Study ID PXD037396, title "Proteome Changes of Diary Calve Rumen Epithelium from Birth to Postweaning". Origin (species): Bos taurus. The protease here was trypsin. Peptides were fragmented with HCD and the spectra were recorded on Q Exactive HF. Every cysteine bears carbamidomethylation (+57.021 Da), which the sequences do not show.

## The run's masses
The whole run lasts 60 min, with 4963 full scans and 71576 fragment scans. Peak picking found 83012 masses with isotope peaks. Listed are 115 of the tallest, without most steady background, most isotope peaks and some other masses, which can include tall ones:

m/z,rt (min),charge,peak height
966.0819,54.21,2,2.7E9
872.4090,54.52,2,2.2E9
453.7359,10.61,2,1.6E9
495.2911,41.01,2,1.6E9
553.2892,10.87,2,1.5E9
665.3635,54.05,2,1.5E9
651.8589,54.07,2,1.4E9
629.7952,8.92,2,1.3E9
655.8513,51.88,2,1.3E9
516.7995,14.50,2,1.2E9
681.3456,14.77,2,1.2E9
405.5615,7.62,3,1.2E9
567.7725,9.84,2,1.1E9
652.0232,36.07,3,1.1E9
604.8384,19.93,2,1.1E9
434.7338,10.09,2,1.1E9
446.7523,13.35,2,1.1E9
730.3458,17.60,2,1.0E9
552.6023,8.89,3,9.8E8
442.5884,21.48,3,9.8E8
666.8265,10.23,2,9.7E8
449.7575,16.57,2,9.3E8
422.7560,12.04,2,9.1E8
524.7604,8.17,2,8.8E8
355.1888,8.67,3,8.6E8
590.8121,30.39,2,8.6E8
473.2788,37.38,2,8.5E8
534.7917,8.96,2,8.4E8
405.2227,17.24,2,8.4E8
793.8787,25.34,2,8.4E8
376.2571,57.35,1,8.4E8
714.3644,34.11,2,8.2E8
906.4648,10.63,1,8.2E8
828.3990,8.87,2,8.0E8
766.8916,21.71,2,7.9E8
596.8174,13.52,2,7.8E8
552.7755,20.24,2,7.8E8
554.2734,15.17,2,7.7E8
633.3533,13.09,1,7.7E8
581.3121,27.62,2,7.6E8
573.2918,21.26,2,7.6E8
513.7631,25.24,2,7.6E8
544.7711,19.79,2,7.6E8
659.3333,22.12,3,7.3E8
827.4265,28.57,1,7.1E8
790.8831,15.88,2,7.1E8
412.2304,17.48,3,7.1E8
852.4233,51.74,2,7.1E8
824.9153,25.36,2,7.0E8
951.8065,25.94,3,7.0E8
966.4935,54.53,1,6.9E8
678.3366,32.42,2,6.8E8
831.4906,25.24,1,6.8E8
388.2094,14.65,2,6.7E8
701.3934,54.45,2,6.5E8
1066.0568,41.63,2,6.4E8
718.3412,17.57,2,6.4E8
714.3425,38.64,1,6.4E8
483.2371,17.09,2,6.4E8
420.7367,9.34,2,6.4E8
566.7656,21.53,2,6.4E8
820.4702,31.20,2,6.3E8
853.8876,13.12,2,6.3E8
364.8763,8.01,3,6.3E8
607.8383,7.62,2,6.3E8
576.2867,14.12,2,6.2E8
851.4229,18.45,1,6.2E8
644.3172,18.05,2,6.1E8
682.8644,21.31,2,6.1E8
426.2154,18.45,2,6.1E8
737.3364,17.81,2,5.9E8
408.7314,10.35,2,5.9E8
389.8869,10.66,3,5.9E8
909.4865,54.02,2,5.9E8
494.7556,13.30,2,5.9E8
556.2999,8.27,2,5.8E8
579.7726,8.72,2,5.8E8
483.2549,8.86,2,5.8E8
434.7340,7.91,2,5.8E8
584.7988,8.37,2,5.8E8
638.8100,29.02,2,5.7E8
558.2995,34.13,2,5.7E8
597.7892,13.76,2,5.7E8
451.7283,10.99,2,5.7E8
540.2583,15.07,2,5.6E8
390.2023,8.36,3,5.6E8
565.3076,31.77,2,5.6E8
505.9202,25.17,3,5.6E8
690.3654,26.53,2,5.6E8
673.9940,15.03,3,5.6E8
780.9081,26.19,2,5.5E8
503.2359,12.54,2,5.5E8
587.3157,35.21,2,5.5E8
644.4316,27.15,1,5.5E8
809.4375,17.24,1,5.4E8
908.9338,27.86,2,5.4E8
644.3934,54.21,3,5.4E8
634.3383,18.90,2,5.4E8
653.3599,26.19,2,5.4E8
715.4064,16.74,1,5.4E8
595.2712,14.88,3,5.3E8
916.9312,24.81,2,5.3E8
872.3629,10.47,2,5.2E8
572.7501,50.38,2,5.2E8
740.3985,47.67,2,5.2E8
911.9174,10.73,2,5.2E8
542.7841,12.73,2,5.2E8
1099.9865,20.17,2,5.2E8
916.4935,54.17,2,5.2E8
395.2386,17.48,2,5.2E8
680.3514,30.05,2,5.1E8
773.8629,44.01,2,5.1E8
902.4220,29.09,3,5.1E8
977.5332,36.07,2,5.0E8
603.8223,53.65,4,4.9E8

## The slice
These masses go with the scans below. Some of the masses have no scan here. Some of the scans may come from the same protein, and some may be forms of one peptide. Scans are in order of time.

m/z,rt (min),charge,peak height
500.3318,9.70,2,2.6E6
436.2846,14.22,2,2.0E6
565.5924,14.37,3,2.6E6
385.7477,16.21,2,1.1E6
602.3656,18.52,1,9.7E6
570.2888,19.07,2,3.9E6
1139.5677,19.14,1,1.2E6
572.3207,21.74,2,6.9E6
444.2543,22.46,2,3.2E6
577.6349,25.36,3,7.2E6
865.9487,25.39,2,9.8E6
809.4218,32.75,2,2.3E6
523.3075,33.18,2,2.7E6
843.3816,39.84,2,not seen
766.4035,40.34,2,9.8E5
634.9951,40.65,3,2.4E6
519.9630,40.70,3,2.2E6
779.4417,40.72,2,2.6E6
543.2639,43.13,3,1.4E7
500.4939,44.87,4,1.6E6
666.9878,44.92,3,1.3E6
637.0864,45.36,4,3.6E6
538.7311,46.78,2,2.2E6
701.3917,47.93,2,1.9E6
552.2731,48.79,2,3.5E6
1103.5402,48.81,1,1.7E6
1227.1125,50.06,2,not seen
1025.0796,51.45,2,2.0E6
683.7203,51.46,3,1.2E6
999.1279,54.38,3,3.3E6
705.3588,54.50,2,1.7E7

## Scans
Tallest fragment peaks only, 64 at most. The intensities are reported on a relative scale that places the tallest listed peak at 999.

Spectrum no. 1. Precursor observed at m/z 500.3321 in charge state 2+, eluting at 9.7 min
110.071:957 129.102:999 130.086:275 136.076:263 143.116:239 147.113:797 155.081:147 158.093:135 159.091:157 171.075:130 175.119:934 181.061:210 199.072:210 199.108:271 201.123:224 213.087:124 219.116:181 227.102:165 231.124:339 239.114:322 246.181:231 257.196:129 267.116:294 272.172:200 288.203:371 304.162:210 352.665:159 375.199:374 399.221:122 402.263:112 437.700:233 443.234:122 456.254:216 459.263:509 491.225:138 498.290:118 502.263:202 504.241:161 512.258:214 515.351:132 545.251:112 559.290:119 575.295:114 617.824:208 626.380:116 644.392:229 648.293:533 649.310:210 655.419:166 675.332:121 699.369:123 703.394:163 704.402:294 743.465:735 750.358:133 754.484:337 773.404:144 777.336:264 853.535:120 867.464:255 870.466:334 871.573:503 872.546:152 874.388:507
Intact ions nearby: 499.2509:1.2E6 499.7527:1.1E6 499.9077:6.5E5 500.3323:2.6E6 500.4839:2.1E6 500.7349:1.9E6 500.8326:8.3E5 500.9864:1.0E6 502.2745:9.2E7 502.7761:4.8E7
Fragment ions:
- y1, 147.11
- y2, 246.18
- y4, 402.26
- y5, 515.35
- y6, 644.39
- y7, 743.47
- y8, 871.57
- b2, 257.20
- b6, 655.42
- b7, 754.48
- b8, 853.54
- y1-H2O, 129.10
- y1-NH3, 130.09
- y6-H2O, 626.38
- internal VEIG, 399.22
ID: KKVEIGVVK
ID confidence: 99%
Source protein: NAD(P)H oxidase (H2O2-forming) (DUOX2, E1BMS3)

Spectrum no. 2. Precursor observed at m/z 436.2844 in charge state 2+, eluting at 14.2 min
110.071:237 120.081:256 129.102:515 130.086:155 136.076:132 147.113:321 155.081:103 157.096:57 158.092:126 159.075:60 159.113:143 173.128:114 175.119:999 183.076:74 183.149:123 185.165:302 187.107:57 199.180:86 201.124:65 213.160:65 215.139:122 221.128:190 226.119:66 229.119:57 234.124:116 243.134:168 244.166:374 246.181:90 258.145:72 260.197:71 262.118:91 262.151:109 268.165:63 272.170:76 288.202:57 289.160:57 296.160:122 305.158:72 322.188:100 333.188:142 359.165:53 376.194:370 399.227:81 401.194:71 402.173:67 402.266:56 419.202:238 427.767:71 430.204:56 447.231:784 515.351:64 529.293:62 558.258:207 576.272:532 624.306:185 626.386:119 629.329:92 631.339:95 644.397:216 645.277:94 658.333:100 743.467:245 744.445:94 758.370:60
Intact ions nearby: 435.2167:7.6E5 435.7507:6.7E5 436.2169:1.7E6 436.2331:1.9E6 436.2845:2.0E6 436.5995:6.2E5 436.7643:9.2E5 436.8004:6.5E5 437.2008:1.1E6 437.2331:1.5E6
Compared with scan 1, the neutral mass is about 128.10 Da lighter. The peaks in common include scan 1's y1, y2, y4, y5, y6 and y7. Shifted by that mass: scan 1's b7 to 626.39 (b6 here).
Fragment ions:
- y1, 147.11
- y2, 246.18
- y4, 402.27
- y5, 515.35
- y6, 644.40
- y7, 743.47
- b6, 626.39
- y1-H2O, 129.10
- y1-NH3, 130.09
- precursor-NH3(2+), 427.77
ID: KVEIGVVK
ID confidence: 90%
Source protein: NAD(P)H oxidase (H2O2-forming) (DUOX2, E1BMS3)

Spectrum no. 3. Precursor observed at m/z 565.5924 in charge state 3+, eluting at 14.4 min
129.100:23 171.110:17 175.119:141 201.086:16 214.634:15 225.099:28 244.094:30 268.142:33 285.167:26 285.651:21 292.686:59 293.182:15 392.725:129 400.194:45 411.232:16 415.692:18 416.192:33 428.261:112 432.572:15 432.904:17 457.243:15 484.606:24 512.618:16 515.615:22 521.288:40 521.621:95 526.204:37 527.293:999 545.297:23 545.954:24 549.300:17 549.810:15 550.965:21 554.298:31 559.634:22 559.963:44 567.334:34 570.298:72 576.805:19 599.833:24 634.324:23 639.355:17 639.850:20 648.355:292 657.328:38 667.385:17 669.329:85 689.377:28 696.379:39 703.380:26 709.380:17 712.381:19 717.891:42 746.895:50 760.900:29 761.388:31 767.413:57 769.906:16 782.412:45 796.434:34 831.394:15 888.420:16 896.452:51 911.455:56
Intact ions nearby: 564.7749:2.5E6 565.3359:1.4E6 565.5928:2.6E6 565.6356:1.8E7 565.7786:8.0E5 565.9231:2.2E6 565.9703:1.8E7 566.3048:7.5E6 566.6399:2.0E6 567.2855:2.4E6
Fragment ions:
- y1, 175.12
- y5, 570.30
- y5(2+), 285.65
- y6, 657.33
- b2, 225.10
- b4, 526.20
ID: SHWDPETGQSPSNPR
ID confidence: 90%
Source protein: NAD(P)H oxidase (H2O2-forming) (DUOX2, E1BMS3)

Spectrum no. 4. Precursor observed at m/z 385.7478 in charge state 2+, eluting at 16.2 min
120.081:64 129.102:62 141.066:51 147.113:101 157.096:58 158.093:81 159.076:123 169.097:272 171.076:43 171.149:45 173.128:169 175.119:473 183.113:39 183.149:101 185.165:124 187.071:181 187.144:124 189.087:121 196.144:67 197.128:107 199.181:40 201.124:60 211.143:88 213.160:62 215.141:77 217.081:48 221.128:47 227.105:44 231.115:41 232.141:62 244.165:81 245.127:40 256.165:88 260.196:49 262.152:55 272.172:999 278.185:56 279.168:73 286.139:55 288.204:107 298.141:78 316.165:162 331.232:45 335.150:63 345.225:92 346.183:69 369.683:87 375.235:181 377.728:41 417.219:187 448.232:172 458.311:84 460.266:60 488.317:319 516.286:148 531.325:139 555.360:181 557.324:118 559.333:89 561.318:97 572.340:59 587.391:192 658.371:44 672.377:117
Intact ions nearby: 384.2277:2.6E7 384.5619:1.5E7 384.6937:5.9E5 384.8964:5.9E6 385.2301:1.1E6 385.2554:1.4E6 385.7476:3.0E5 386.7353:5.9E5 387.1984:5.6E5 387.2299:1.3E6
Fragment ions:
- y1, 175.12
- y2, 232.14
- y3, 345.23
- y4, 458.31
- y5, 555.36
- y5(2+), 278.19
- y1-NH3, 158.09
ID: KSPLLGR
ID confidence: 90%
Source protein: Metalloendopeptidase (TLL1, F1N0X6)

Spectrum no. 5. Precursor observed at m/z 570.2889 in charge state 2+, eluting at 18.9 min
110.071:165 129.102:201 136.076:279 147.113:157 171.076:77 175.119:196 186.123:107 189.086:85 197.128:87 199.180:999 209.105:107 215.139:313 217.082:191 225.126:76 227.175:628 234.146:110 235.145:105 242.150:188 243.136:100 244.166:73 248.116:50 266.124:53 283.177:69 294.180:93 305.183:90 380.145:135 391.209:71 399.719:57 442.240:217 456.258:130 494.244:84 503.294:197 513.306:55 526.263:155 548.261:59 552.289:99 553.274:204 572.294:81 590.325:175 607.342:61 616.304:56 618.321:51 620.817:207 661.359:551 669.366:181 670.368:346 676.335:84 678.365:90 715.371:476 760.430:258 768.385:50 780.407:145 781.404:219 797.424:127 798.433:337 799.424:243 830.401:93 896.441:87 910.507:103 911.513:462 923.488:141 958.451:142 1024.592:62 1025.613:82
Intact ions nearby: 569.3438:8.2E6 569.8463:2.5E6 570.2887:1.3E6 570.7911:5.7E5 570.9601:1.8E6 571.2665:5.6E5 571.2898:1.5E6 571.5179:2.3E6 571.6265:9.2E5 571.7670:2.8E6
Fragment ions:
- y1, 175.12
- y4, 503.29
- y5, 590.33
- y6, 661.36
- y7, 760.43
- y8, 923.49
- b2, 217.08
- b3, 380.15
- a2, 189.09
- imm. Y, 136.08
ID: TDYVASSIQR
ID confidence: 99%
Source protein: NAD(P)H oxidase (H2O2-forming) (DUOX2, E1BMS3)

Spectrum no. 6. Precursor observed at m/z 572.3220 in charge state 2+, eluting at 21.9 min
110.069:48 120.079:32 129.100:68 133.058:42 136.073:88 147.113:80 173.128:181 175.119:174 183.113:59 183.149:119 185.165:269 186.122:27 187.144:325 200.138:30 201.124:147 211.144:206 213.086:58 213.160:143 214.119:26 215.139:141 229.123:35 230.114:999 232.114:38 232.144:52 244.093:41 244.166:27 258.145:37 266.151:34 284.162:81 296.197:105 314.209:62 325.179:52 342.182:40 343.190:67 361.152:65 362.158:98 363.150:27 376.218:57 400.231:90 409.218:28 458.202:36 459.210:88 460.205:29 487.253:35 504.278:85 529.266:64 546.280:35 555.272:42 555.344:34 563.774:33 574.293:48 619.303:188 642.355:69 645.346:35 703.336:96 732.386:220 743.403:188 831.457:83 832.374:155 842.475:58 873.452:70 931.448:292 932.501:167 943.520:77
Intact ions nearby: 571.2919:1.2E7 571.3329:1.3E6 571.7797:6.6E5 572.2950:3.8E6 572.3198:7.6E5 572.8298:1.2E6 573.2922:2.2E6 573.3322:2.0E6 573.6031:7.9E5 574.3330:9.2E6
Fragment ions:
- y1, 175.12
- y2, 232.14
- y4, 400.23
- y5, 529.27
- y6, 642.36
- y7, 743.40
- y8, 842.48
- y9, 943.52
- b2, 201.12
- b2-H2O, 183.11
- b3-H2O, 284.16
- a2, 173.13
ID: TVTVTLEPAGR
ID confidence: 99%
Source protein: a variant or close relative of ACOT2 protein (ACOT2, A6QQA9)
Probable co-eluting peptide: TIVEEVQDGR (2+, m/z 573.29): b2 215.14, b3 314.21, y5 574.29, y6 703.34, y8 931.45

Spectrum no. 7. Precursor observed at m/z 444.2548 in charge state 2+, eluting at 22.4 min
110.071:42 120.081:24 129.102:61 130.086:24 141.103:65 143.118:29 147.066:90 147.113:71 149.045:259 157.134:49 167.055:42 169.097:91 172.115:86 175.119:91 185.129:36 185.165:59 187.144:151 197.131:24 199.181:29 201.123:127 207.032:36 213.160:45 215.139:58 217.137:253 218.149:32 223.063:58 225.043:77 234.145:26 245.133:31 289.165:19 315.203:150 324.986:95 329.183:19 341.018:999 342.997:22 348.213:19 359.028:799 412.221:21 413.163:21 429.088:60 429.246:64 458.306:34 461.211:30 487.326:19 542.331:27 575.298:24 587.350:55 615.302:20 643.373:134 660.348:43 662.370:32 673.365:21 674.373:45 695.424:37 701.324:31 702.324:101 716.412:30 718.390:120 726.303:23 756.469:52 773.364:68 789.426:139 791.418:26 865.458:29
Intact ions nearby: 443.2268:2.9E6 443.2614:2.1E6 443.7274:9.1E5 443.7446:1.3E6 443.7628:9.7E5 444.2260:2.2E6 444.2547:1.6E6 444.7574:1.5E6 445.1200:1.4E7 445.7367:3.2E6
Fragment ions:
- y1, 147.11
- y2, 218.15
- y3, 315.20
- y4, 429.25
- y5, 542.33
- y6, 643.37
- y7, 756.47
- b2, 245.13
- y1-H2O, 129.10
- y1-NH3, 130.09
- y2-NH3, 201.12
- y4-NH3, 412.22
- a2, 217.14
ID: MLTINPAK
ID confidence: 99%
Source protein: Calcium/calmodulin-dependent protein kinase type II subunit delta (CAMK2D, Q2HJF7) (or a close relative)

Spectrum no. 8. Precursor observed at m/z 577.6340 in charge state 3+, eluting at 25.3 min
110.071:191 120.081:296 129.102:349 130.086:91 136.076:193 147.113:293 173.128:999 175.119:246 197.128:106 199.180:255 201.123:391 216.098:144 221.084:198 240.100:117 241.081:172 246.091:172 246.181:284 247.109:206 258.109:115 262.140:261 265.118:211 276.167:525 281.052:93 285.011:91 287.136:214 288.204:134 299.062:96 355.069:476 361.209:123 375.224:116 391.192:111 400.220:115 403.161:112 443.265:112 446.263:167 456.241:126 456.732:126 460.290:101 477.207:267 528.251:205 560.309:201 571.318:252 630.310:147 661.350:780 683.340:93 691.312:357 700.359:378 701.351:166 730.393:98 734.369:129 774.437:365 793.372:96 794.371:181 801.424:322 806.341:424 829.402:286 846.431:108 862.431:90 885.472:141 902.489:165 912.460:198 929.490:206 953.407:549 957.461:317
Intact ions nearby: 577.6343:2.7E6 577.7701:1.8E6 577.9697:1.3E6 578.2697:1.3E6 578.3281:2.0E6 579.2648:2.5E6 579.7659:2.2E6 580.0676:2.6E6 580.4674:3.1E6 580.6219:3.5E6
Fragment ions:
- y1, 147.11
- y2, 262.14
- y3, 375.22
- y4, 446.26
- y5, 560.31
- y6, 661.35
- y7, 774.44
- y8, 902.49
- b5, 443.27
- b6, 571.32
- b7, 700.36
- b8, 829.40
- b9, 957.46
- y1-H2O, 129.10
- y1-NH3, 130.09
- y8-NH3, 885.47
- b7-NH3, 683.34
- internal TNA, 287.14
- internal ITNA, 400.22
ID: KLGGSQEEQITNAIDK
ID confidence: 99%
Source protein: Transaldolase (TALDO1, Q2TBL6)

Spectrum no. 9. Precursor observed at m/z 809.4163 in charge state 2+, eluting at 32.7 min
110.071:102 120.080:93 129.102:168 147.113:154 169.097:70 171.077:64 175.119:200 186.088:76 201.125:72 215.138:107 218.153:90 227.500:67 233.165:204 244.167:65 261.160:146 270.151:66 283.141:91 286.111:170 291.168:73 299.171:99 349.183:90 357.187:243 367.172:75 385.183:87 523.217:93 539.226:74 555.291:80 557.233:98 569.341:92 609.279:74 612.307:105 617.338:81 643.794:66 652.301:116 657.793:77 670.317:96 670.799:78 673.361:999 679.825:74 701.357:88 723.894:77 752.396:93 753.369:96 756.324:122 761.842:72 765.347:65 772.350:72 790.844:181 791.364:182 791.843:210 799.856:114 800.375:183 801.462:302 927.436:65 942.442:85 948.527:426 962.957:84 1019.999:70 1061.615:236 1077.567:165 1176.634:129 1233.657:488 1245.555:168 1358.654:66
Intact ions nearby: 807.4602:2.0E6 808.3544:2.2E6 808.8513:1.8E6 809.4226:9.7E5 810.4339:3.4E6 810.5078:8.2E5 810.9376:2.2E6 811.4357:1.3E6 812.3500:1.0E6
Fragment ions:
- y1, 175.12
- y3, 349.18
- y6, 673.36
- y7, 801.46
- y8, 948.53
- y9, 1061.62
- y10, 1176.63
- y11, 1233.66
- y11(2+), 617.34
- y14(2+), 723.89
- y15(2+), 752.40
- b5, 286.11
- b6, 385.18
- b8, 557.23
- b9, 670.32
- b6-H2O, 367.17
- b8-H2O, 539.23
- b9-H2O, 652.30
- a6, 357.19
- internal IS, 201.13
- internal IF-CO, 233.17
- internal IF, 261.16
- imm. F, 120.08
ID: GGGGGVGDIFKPNISSR
ID confidence: 99%
Source protein: NAD(P)H oxidase (H2O2-forming) (DUOX2, E1BMS3)

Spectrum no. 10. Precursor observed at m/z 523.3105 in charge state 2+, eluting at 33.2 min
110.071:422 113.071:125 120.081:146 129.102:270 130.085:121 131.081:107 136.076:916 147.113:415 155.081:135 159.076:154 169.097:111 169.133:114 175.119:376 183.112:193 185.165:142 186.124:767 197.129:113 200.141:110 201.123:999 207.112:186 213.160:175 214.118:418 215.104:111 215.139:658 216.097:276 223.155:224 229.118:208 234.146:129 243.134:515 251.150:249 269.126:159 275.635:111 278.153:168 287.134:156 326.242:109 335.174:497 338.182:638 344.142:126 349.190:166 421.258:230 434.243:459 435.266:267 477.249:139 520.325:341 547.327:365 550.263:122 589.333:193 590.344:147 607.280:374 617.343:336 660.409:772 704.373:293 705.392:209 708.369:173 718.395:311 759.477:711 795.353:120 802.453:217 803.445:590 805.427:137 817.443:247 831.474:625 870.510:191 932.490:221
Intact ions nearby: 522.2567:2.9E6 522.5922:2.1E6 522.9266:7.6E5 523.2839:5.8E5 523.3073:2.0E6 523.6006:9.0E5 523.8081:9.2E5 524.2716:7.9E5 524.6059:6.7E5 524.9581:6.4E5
Fragment ions:
- y1, 147.11
- y2, 278.15
- y3, 335.17
- y4, 434.24
- y5, 547.33
- y6, 660.41
- y7, 759.48
- b2, 159.08
- b3, 287.13
- y1-H2O, 129.10
- y1-NH3, 130.09
- y8-NH3, 870.51
- b3-H2O, 269.13
- a2, 131.08
- internal VLL, 326.24
ID: ASQVLLVGMK
ID confidence: 99%
Source protein: SUMO-activating enzyme subunit 1 (SAE1, A2VE14)
Probable co-eluting peptide: HIGLVYSGMGPDYR (3+, m/z 522.26): y1 175.12, b2 251.15, y2 338.18, b4 421.26, b5 520.33, y4 550.26, y5 607.28

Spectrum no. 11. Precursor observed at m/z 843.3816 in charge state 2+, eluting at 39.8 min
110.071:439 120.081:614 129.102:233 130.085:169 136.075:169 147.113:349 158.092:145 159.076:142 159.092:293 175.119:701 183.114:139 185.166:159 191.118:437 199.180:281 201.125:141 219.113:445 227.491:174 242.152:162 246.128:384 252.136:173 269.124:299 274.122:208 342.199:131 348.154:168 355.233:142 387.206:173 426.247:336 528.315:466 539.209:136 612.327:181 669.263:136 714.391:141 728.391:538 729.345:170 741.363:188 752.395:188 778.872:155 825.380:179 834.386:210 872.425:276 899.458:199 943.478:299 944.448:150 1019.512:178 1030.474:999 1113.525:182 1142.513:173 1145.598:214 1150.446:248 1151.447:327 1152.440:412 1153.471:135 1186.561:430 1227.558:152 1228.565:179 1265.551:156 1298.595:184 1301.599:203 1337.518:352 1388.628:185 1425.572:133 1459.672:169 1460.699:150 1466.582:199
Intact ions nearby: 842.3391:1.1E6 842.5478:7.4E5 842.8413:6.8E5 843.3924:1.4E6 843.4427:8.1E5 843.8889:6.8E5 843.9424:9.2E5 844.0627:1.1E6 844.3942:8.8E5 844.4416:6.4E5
Fragment ions:
- y1, 175.12
- y4, 426.25
- y5, 612.33
- y6, 741.36
- y7, 872.43
- y9, 1030.47
- y11, 1186.56
- y12, 1301.60
- y13, 1388.63
- y14, 1459.67
- y15(2+), 778.87
- y1-NH3, 158.09
- b6-H2O, 539.21
- precursor-H2O(2+), 834.39
- internal PGP, 252.14
- imm. W, 159.09
ID: EPASDGVSAMEWPGPR
ID confidence: 99%
Source protein: NAD(P)H oxidase (H2O2-forming) (DUOX2, E1BMS3)

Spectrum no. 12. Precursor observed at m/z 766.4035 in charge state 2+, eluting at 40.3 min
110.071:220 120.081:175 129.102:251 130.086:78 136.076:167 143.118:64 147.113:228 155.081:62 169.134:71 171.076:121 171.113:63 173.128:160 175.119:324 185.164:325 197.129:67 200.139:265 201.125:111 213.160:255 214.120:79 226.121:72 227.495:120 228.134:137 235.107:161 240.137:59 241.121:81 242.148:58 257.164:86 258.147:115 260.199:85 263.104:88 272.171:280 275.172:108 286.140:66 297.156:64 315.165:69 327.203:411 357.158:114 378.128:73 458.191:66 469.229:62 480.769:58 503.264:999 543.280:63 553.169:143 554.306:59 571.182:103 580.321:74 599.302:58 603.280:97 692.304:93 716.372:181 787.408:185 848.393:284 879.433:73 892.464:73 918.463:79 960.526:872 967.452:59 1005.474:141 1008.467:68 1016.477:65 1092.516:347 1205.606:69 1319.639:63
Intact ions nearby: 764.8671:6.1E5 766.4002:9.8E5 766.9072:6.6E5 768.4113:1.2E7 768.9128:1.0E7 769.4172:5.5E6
Fragment ions:
- y1, 147.11
- y2, 275.17
- y4, 503.26
- y7, 716.37
- y8, 787.41
- y9, 918.46
- y10, 1005.47
- y11, 1092.52
- y12, 1205.61
- y13, 1319.64
- b2, 213.16
- b3, 327.20
- y1-H2O, 129.10
- y1-NH3, 130.09
- y2-NH3, 258.15
- a2, 185.16
- internal GGV, 214.12
- internal NIS-H2O, 297.16
- internal NIS, 315.17
- internal PMQ, 357.16
ID: LVNISSMAGGVPMQK
ID confidence: 99%
Source protein: 17-beta hydroxysteroid dehydrogenase 2 (HSD17B2, Q0PHW6)

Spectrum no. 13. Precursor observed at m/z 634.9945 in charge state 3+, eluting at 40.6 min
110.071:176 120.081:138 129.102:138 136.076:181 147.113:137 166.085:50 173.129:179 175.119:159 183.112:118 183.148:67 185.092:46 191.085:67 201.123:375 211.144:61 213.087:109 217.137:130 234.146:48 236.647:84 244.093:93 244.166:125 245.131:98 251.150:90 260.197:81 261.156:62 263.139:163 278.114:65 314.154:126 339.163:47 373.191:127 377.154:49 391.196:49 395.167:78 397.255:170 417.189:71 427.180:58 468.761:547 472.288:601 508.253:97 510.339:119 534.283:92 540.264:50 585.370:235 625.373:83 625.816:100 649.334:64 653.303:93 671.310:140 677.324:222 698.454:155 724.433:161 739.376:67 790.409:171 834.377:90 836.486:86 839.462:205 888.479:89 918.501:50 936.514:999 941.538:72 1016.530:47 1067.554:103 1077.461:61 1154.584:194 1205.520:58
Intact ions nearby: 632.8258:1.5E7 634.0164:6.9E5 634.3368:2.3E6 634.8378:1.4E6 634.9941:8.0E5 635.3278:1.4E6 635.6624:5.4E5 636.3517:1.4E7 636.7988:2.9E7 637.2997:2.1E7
Fragment ions:
- y1, 175.12
- y4, 472.29
- y4(2+), 236.65
- y5, 585.37
- y6, 698.45
- y8, 941.54
- b3, 395.17
- b4, 508.25
- b5, 671.31
- b6, 834.38
- b8, 1077.46
- b9, 1205.52
- b3-H2O, 377.15
- b5-H2O, 653.30
- imm. H, 110.07
- imm. Y, 136.08
ID: EQHLYYQDQLLPISR
ID confidence: 99%
Source protein: tryptase (TPSB2, A0A3Q1N2T5)

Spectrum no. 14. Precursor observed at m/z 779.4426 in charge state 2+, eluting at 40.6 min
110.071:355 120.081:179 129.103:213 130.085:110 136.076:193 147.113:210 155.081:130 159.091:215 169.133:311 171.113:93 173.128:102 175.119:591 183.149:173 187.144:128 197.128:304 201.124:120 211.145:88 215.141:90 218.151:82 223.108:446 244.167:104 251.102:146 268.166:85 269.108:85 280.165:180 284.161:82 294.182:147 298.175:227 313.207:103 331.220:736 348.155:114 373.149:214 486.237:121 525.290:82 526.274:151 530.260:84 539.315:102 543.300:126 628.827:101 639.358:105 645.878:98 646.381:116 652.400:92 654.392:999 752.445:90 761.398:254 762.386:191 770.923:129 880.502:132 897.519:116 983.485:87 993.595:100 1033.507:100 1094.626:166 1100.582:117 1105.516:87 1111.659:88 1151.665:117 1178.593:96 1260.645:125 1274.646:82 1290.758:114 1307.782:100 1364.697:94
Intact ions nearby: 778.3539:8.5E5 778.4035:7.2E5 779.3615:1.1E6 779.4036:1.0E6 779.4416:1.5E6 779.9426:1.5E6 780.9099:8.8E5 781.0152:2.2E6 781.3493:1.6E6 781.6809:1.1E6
Fragment ions:
- y1, 175.12
- y2, 331.22
- y4, 543.30
- y7, 897.52
- y9, 1111.66
- y11, 1307.78
- y11(2+), 654.39
- b2, 251.10
- b3, 348.16
- y2-H2O, 313.21
- y4-H2O, 525.29
- y4-NH3, 526.27
- y5-NH3, 639.36
- y6-NH3, 752.45
- y7-NH3, 880.50
- y11-NH3, 1290.76
- y11-NH3(2+), 645.88
- b5-H2O, 530.26
- b10-H2O, 1094.63
- a2, 223.11
- precursor-NH3(2+), 770.92
- internal PV-CO, 169.13
- internal VT-CO, 173.13
- internal LP-CO, 183.15
- internal TI-CO, 187.14
- internal PV, 197.13
- internal VT, 201.12
- internal LP, 211.15
- internal TI, 215.14
- internal PVT-H2O, 280.17
- internal PVT, 298.18
- internal PVTIQ, 539.32
- internal PVTIQL, 652.40
- imm. Y, 136.08
- y11-NH3(2+)+i, 646.38
ID: SYPVTIQLLPDRR
ID confidence: 99%
Source protein: NAD(P)H oxidase (H2O2-forming) (DUOX2, E1BMS3)

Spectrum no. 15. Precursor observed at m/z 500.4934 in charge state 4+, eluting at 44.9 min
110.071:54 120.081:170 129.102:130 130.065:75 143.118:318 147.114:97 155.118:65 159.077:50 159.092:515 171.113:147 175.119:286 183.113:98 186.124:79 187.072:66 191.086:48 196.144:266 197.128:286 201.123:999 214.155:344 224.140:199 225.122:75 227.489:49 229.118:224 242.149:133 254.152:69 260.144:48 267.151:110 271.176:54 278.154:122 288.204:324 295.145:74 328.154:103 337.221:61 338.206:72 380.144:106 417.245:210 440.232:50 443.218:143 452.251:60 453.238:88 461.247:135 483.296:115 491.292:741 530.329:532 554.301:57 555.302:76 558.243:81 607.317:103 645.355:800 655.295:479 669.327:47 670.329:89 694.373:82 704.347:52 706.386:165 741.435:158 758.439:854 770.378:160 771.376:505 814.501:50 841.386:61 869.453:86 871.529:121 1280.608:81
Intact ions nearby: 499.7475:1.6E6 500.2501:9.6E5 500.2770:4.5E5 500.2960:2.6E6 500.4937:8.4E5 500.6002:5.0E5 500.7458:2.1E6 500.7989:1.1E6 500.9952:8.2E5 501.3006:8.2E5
Fragment ions:
- y1, 175.12
- y3, 443.22
- y4, 558.24
- y5, 655.30
- y5(2+), 328.15
- y6, 841.39
- y10, 1280.61
- y12(2+), 770.38
- b2, 171.11
- a2, 143.12
- internal PGV, 254.15
- internal PGVW, 440.23
- imm. H, 110.07
- imm. W, 159.09
ID: AVMSAMKPGVWWPDMHR
ID confidence: 99%
Source protein: Xaa-Pro dipeptidase (PEPD, A0AAA9U062)

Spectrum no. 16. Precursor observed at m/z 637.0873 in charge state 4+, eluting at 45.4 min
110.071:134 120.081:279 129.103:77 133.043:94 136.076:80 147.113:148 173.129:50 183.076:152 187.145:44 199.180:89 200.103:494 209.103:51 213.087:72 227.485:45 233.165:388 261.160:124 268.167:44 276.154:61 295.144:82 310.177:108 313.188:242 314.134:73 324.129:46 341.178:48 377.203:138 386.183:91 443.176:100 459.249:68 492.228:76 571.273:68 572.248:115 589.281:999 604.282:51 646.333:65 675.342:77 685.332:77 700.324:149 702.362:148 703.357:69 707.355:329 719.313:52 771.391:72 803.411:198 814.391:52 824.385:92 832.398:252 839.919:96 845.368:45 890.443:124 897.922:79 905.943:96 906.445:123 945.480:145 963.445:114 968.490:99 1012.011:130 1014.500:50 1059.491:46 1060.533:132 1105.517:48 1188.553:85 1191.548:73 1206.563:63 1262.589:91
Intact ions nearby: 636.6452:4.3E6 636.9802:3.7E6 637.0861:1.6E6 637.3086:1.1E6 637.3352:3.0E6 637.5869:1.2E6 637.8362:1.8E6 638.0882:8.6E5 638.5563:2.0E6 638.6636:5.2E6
Fragment ions:
- y1, 147.11
- y2, 310.18
- y6(2+), 386.18
- y12(2+), 771.39
- y13(2+), 839.92
- y14(2+), 890.44
- y16(2+), 968.49
- y17(2+), 1012.01
- y18(2+), 1060.53
- y18(3+), 707.36
- b2, 200.10
- b3, 313.19
- y1-H2O, 129.10
- b2-NH3, 183.08
- imm. H, 110.07
- imm. F, 120.08
- imm. Y, 136.08
ID: AQLLPSGVTHLEFQRPQGFEYK
ID confidence: 99%
Source protein: NAD(P)H oxidase (H2O2-forming) (DUOX2, E1BMS3)
Probable co-eluting peptide: LFTFHADICTLPDTEK (3+, m/z 636.64): b2 261.16, y2 276.15, y3 377.20, y4 492.23, y5 589.28, b5 646.33, y6 702.36, y7 803.41, b7 832.40, b8 945.48, y8 963.45, b9 1105.52, b10 1206.56, y11 1262.59

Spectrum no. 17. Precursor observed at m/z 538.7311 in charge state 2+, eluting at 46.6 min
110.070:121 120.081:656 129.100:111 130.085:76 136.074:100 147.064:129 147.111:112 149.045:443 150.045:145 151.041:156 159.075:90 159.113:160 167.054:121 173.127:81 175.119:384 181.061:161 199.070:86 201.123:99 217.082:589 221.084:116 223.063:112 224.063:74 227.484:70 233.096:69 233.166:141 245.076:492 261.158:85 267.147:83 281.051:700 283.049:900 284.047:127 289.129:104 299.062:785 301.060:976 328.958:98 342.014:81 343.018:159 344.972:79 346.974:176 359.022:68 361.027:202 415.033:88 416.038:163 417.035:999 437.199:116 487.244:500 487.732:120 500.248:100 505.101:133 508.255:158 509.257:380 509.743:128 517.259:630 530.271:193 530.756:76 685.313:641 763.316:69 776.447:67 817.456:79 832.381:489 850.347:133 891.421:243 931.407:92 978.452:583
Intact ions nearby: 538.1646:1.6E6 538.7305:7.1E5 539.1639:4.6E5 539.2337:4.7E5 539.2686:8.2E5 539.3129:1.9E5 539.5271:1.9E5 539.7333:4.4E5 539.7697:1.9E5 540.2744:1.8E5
Fragment ions:
- y1, 175.12
- y3, 437.20
- y5, 685.31
- y6, 832.38
- b2, 245.08
- y2-NH3, 289.13
- a2, 217.08
- imm. F, 120.08
ID: DEFFTMMR
ID confidence: 95%
Source protein: NAD(P)H oxidase (H2O2-forming) (DUOX2, E1BMS3)

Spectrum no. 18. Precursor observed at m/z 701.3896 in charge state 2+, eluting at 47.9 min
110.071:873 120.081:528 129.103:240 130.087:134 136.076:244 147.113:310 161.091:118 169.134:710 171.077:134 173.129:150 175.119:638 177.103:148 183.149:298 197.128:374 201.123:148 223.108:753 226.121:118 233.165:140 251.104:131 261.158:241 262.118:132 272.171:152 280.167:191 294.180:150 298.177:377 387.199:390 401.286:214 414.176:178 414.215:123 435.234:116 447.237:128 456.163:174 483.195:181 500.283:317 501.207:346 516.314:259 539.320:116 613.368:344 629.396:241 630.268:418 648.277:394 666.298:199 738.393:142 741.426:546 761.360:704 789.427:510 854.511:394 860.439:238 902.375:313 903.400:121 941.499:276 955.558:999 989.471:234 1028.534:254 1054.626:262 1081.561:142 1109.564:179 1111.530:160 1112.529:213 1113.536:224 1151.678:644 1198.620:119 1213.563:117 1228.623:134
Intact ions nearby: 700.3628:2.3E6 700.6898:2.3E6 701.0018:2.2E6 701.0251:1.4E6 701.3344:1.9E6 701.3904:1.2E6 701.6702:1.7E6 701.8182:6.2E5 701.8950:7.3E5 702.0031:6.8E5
Compared with scan 14, this peptide measures about 156.11 Da lighter. The peaks in common include that scan's b2 and y1. Shifted by that mass: that scan's y4 to 387.20 (y3 here), y7 to 741.43 (y6 here), y9 to 955.56 (y8 here), y11 to 1151.68 (y10 here).
Fragment ions:
- y1, 175.12
- y3, 387.20
- y4, 500.28
- y5, 613.37
- y6, 741.43
- y7, 854.51
- y8, 955.56
- y9, 1054.63
- y10, 1151.68
- b2, 251.10
- a2, 223.11
- internal PVT-H2O, 280.17
- internal PVT, 298.18
- internal PVTIQ, 539.32
- imm. Y, 136.08
ID: SYPVTIQLLPDR
ID confidence: 99%
Source protein: NAD(P)H oxidase (H2O2-forming) (DUOX2, E1BMS3)

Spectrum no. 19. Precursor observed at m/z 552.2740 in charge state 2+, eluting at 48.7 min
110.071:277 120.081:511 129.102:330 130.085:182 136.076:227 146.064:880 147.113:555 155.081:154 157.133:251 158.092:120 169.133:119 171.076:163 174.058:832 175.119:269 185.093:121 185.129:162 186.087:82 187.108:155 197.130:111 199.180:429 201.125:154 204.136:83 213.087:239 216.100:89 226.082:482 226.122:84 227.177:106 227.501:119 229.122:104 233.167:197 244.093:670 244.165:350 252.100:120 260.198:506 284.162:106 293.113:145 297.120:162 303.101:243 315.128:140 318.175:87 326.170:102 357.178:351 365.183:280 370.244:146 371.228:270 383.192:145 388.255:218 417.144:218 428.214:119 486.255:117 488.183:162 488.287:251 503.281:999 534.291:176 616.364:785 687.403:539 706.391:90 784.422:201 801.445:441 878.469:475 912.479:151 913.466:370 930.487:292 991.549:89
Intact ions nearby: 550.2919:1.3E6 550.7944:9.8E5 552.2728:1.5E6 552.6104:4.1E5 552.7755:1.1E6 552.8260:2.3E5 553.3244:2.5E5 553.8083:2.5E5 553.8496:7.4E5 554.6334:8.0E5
Fragment ions:
- y1, 147.11
- y2, 260.20
- y3, 388.26
- y4, 503.28
- y5, 616.36
- y6, 687.40
- y7, 801.45
- y8, 930.49
- b1, 174.06
- b2, 303.10
- b3, 417.14
- b4, 488.18
- y1-H2O, 129.10
- y1-NH3, 130.09
- y3-H2O, 370.24
- y3-NH3, 371.23
- y4-NH3, 486.26
- y7-NH3, 784.42
- y8-H2O, 912.48
- y8-NH3, 913.47
- a1, 146.06
- internal AL-CO, 157.13
- internal NA-CO, 158.09
- internal AL, 185.13
- internal NA, 186.09
- internal EN-CO, 216.10
- internal EN-H2O, 226.08
- internal EN, 244.09
- internal ENA-H2O, 297.12
- internal ENA, 315.13
- internal LDQ, 357.18
- internal ENAL, 428.21
ID: [+26.0157]-M[+15.9949]ENALDQLK
ID confidence: 90%
Source protein: Transaldolase (TALDO1, Q2TBL6)

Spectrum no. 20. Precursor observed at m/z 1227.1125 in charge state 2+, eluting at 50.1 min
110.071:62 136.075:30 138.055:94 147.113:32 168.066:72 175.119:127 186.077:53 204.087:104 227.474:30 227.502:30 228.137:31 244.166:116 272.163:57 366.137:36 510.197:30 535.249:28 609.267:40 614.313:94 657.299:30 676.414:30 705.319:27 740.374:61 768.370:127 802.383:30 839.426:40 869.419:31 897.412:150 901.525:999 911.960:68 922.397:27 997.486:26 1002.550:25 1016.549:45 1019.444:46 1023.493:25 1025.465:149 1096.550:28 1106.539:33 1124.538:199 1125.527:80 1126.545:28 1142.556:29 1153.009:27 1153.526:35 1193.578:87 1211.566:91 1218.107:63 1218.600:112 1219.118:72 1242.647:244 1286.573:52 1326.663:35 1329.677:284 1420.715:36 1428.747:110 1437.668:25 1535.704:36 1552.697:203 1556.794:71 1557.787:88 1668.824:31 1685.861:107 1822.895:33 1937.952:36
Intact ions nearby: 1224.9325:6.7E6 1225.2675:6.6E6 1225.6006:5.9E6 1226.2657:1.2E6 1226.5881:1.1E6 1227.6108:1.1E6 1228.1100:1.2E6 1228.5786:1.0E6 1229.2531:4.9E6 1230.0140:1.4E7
Fragment ions:
- y1, 175.12
- y5, 676.41
- y8, 901.53
- y9, 1016.55
- y11, 1242.65
- y12, 1329.68
- y13, 1428.75
- y14, 1556.79
- y15, 1685.86
- y16, 1822.90
- y16(2+), 911.96
- y17, 1937.95
- b3, 272.16
- b7, 768.37
- b8, 897.41
- b9, 1025.47
- b10, 1124.54
- b11, 1211.57
- b13, 1437.67
- b14, 1552.70
- y15-NH3, 1668.82
- b10-H2O, 1106.54
- a3, 244.17
- a7, 740.37
- a8, 869.42
- a10, 1096.55
- precursor-H2O(2+), 1218.11
- precursor-NH3(2+), 1218.60
- internal DHEQ, 510.20
- imm. H, 110.07
- y14+i, 1557.79
ID: GLTMLDHEQVSPEDPGAQFLIR
ID confidence: 99%
Source protein: SUMO-activating enzyme subunit 1 (SAE1, A2VE14)

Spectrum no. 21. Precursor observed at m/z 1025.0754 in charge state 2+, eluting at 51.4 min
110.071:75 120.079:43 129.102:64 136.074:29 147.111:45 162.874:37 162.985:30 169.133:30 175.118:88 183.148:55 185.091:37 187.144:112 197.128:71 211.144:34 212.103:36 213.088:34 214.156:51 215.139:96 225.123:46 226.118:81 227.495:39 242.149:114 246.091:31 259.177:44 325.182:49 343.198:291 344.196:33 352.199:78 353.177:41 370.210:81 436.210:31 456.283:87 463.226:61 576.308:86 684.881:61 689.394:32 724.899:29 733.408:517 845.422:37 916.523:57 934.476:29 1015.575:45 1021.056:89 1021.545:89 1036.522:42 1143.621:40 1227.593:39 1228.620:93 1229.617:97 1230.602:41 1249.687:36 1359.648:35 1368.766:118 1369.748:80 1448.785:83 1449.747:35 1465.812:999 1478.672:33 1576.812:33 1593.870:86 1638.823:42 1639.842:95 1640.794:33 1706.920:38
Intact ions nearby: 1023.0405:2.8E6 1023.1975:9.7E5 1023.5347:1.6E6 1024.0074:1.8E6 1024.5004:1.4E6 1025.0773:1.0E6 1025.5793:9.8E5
Fragment ions:
- y1, 175.12
- y4, 463.23
- y5, 576.31
- y6, 689.39
- y8, 916.52
- y12, 1368.77
- y12(2+), 684.88
- y13, 1465.81
- y13(2+), 733.41
- y14, 1593.87
- b2, 215.14
- b3, 343.20
- b4, 456.28
- y13-NH3, 1448.79
- y13-NH3(2+), 724.90
- b2-H2O, 197.13
- b3-H2O, 325.18
- a2, 187.14
- internal IQ-CO, 214.16
- internal QP, 226.12
- internal IQ, 242.15
- internal QLQ, 370.21
ID: TIQLQPPQQVNLILSSNR
ID confidence: 99%
Source protein: NAD(P)H oxidase (H2O2-forming) (DUOX2, E1BMS3)

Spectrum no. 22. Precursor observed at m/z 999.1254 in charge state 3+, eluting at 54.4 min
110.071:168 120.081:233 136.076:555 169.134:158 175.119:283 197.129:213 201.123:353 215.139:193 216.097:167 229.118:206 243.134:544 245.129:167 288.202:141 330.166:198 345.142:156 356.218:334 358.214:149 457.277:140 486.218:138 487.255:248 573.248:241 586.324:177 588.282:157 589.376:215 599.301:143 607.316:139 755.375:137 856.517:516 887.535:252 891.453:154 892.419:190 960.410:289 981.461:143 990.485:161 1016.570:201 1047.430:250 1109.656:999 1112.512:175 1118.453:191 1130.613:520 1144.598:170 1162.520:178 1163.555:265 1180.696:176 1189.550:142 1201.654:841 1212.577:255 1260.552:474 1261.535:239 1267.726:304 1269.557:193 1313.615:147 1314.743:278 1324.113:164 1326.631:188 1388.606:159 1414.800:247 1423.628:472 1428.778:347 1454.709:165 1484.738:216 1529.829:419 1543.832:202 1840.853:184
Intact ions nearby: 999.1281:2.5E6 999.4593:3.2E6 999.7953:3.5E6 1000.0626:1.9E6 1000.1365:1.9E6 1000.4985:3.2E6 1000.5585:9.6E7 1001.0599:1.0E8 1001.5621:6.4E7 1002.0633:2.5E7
Fragment ions:
- y1, 175.12
- y2, 288.20
- y7, 892.42
- y11, 1260.55
- y12, 1423.63
- y21(2+), 1162.52
- b2, 229.12
- b3, 330.17
- b5, 573.25
- b13, 1388.61
- y18-H2O(2+), 981.46
- b10-NH3, 1112.51
- a2, 201.12
- internal GSA, 216.10
- internal TNE, 345.14
- imm. H, 110.07
- imm. Y, 136.08
ID: DLTNEVTGWLDGSAIYGSSHSWSDELR
ID confidence: 90%
Source protein: NAD(P)H oxidase (H2O2-forming) (DUOX2, E1BMS3)

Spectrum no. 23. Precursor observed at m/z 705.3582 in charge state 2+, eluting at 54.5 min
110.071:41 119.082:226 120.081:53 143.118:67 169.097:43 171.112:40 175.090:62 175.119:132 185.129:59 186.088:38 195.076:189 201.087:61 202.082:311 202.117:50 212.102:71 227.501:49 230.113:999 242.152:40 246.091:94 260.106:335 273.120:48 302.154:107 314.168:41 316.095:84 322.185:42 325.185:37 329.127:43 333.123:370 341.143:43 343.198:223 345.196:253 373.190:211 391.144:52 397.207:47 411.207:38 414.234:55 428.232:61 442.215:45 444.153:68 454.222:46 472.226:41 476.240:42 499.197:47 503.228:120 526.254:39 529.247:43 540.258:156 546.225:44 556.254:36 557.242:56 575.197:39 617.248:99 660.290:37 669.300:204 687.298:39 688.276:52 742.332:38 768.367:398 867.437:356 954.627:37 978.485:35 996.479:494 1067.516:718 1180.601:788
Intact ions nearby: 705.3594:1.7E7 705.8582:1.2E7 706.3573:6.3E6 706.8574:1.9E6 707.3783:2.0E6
Fragment ions:
- y1, 175.12
- y2, 322.19
- y4, 540.26
- y5, 669.30
- y6, 768.37
- y7, 867.44
- y8, 996.48
- y9, 1067.52
- y10, 1180.60
- b2, 230.11
- b3, 343.20
- b4, 414.23
- b2-H2O, 212.10
- b3-H2O, 325.19
- b4-NH3, 397.21
- b5-NH3, 526.25
- a2, 202.12
- internal LA, 185.13
- internal AE, 201.09
- internal LAE, 314.17
- imm. F, 120.08
ID: TQLAEVVESMFR
ID confidence: 99%
Source protein: NAD(P)H oxidase (H2O2-forming) (DUOX2, E1BMS3)

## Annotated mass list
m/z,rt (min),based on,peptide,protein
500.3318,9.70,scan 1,KKVEIGVVK,DUOX2
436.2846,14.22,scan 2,KVEIGVVK,DUOX2
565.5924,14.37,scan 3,SHWDPETGQSPSNPR,DUOX2
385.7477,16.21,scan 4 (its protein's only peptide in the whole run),KSPLLGR,TLL1 (rests on one peptide)
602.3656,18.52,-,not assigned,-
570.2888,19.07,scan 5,TDYVASSIQR,DUOX2
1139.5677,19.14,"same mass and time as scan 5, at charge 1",TDYVASSIQR,DUOX2
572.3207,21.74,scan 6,TVTVTLEPAGR,a variant or close relative of ACOT2
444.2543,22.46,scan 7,MLTINPAK,CAMK2D (or a close relative)
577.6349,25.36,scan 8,KLGGSQEEQITNAIDK,TALDO1
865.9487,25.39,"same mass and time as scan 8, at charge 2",KLGGSQEEQITNAIDK,TALDO1
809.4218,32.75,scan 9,GGGGGVGDIFKPNISSR,DUOX2
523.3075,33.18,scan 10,ASQVLLVGMK,SAE1
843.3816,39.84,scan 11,EPASDGVSAMEWPGPR,DUOX2
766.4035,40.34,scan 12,LVNISSMAGGVPMQK,HSD17B2
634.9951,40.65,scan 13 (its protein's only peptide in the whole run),EQHLYYQDQLLPISR,TPSB2 (rests on one peptide)
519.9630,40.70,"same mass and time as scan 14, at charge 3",SYPVTIQLLPDRR,DUOX2
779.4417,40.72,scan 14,SYPVTIQLLPDRR,DUOX2
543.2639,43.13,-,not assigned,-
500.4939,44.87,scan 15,AVMSAMKPGVWWPDMHR,PEPD
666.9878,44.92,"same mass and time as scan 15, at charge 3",AVMSAMKPGVWWPDMHR,PEPD
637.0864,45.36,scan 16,AQLLPSGVTHLEFQRPQGFEYK,DUOX2
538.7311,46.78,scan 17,DEFFTMMR,DUOX2
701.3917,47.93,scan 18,SYPVTIQLLPDR,DUOX2
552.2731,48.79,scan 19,[+26.0157]-M[+15.9949]ENALDQLK,TALDO1
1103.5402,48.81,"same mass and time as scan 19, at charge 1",[+26.0157]-M[+15.9949]ENALDQLK,TALDO1
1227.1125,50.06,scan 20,GLTMLDHEQVSPEDPGAQFLIR,SAE1
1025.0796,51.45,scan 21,TIQLQPPQQVNLILSSNR,DUOX2
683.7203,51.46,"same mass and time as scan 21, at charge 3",TIQLQPPQQVNLILSSNR,DUOX2
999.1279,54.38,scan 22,DLTNEVTGWLDGSAIYGSSHSWSDELR,DUOX2
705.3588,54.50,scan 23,TQLAEVVESMFR,DUOX2

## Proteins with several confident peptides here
- Scans 1, 2, 3, 5, 9, 11, 14, 16, 17, 18, 21, 22 and 23: 13 peptides of NAD(P)H oxidase (H2O2-forming) (DUOX2, E1BMS3). These scans cover residues 155-196, 423-432, 641-656, 659-671, 684-701, 878-885, 898-909, 944-960 and 1265-1295 of its 1545 residues.
- Scans 8 and 19: 2 peptides of Transaldolase (TALDO1, Q2TBL6). These scans cover residues 11-19 and 71-86 of its 337 residues.
- Scans 10 and 20: 2 peptides of SUMO-activating enzyme subunit 1 (SAE1, A2VE14). These scans cover residues 36-45 and 62-83 of its 346 residues.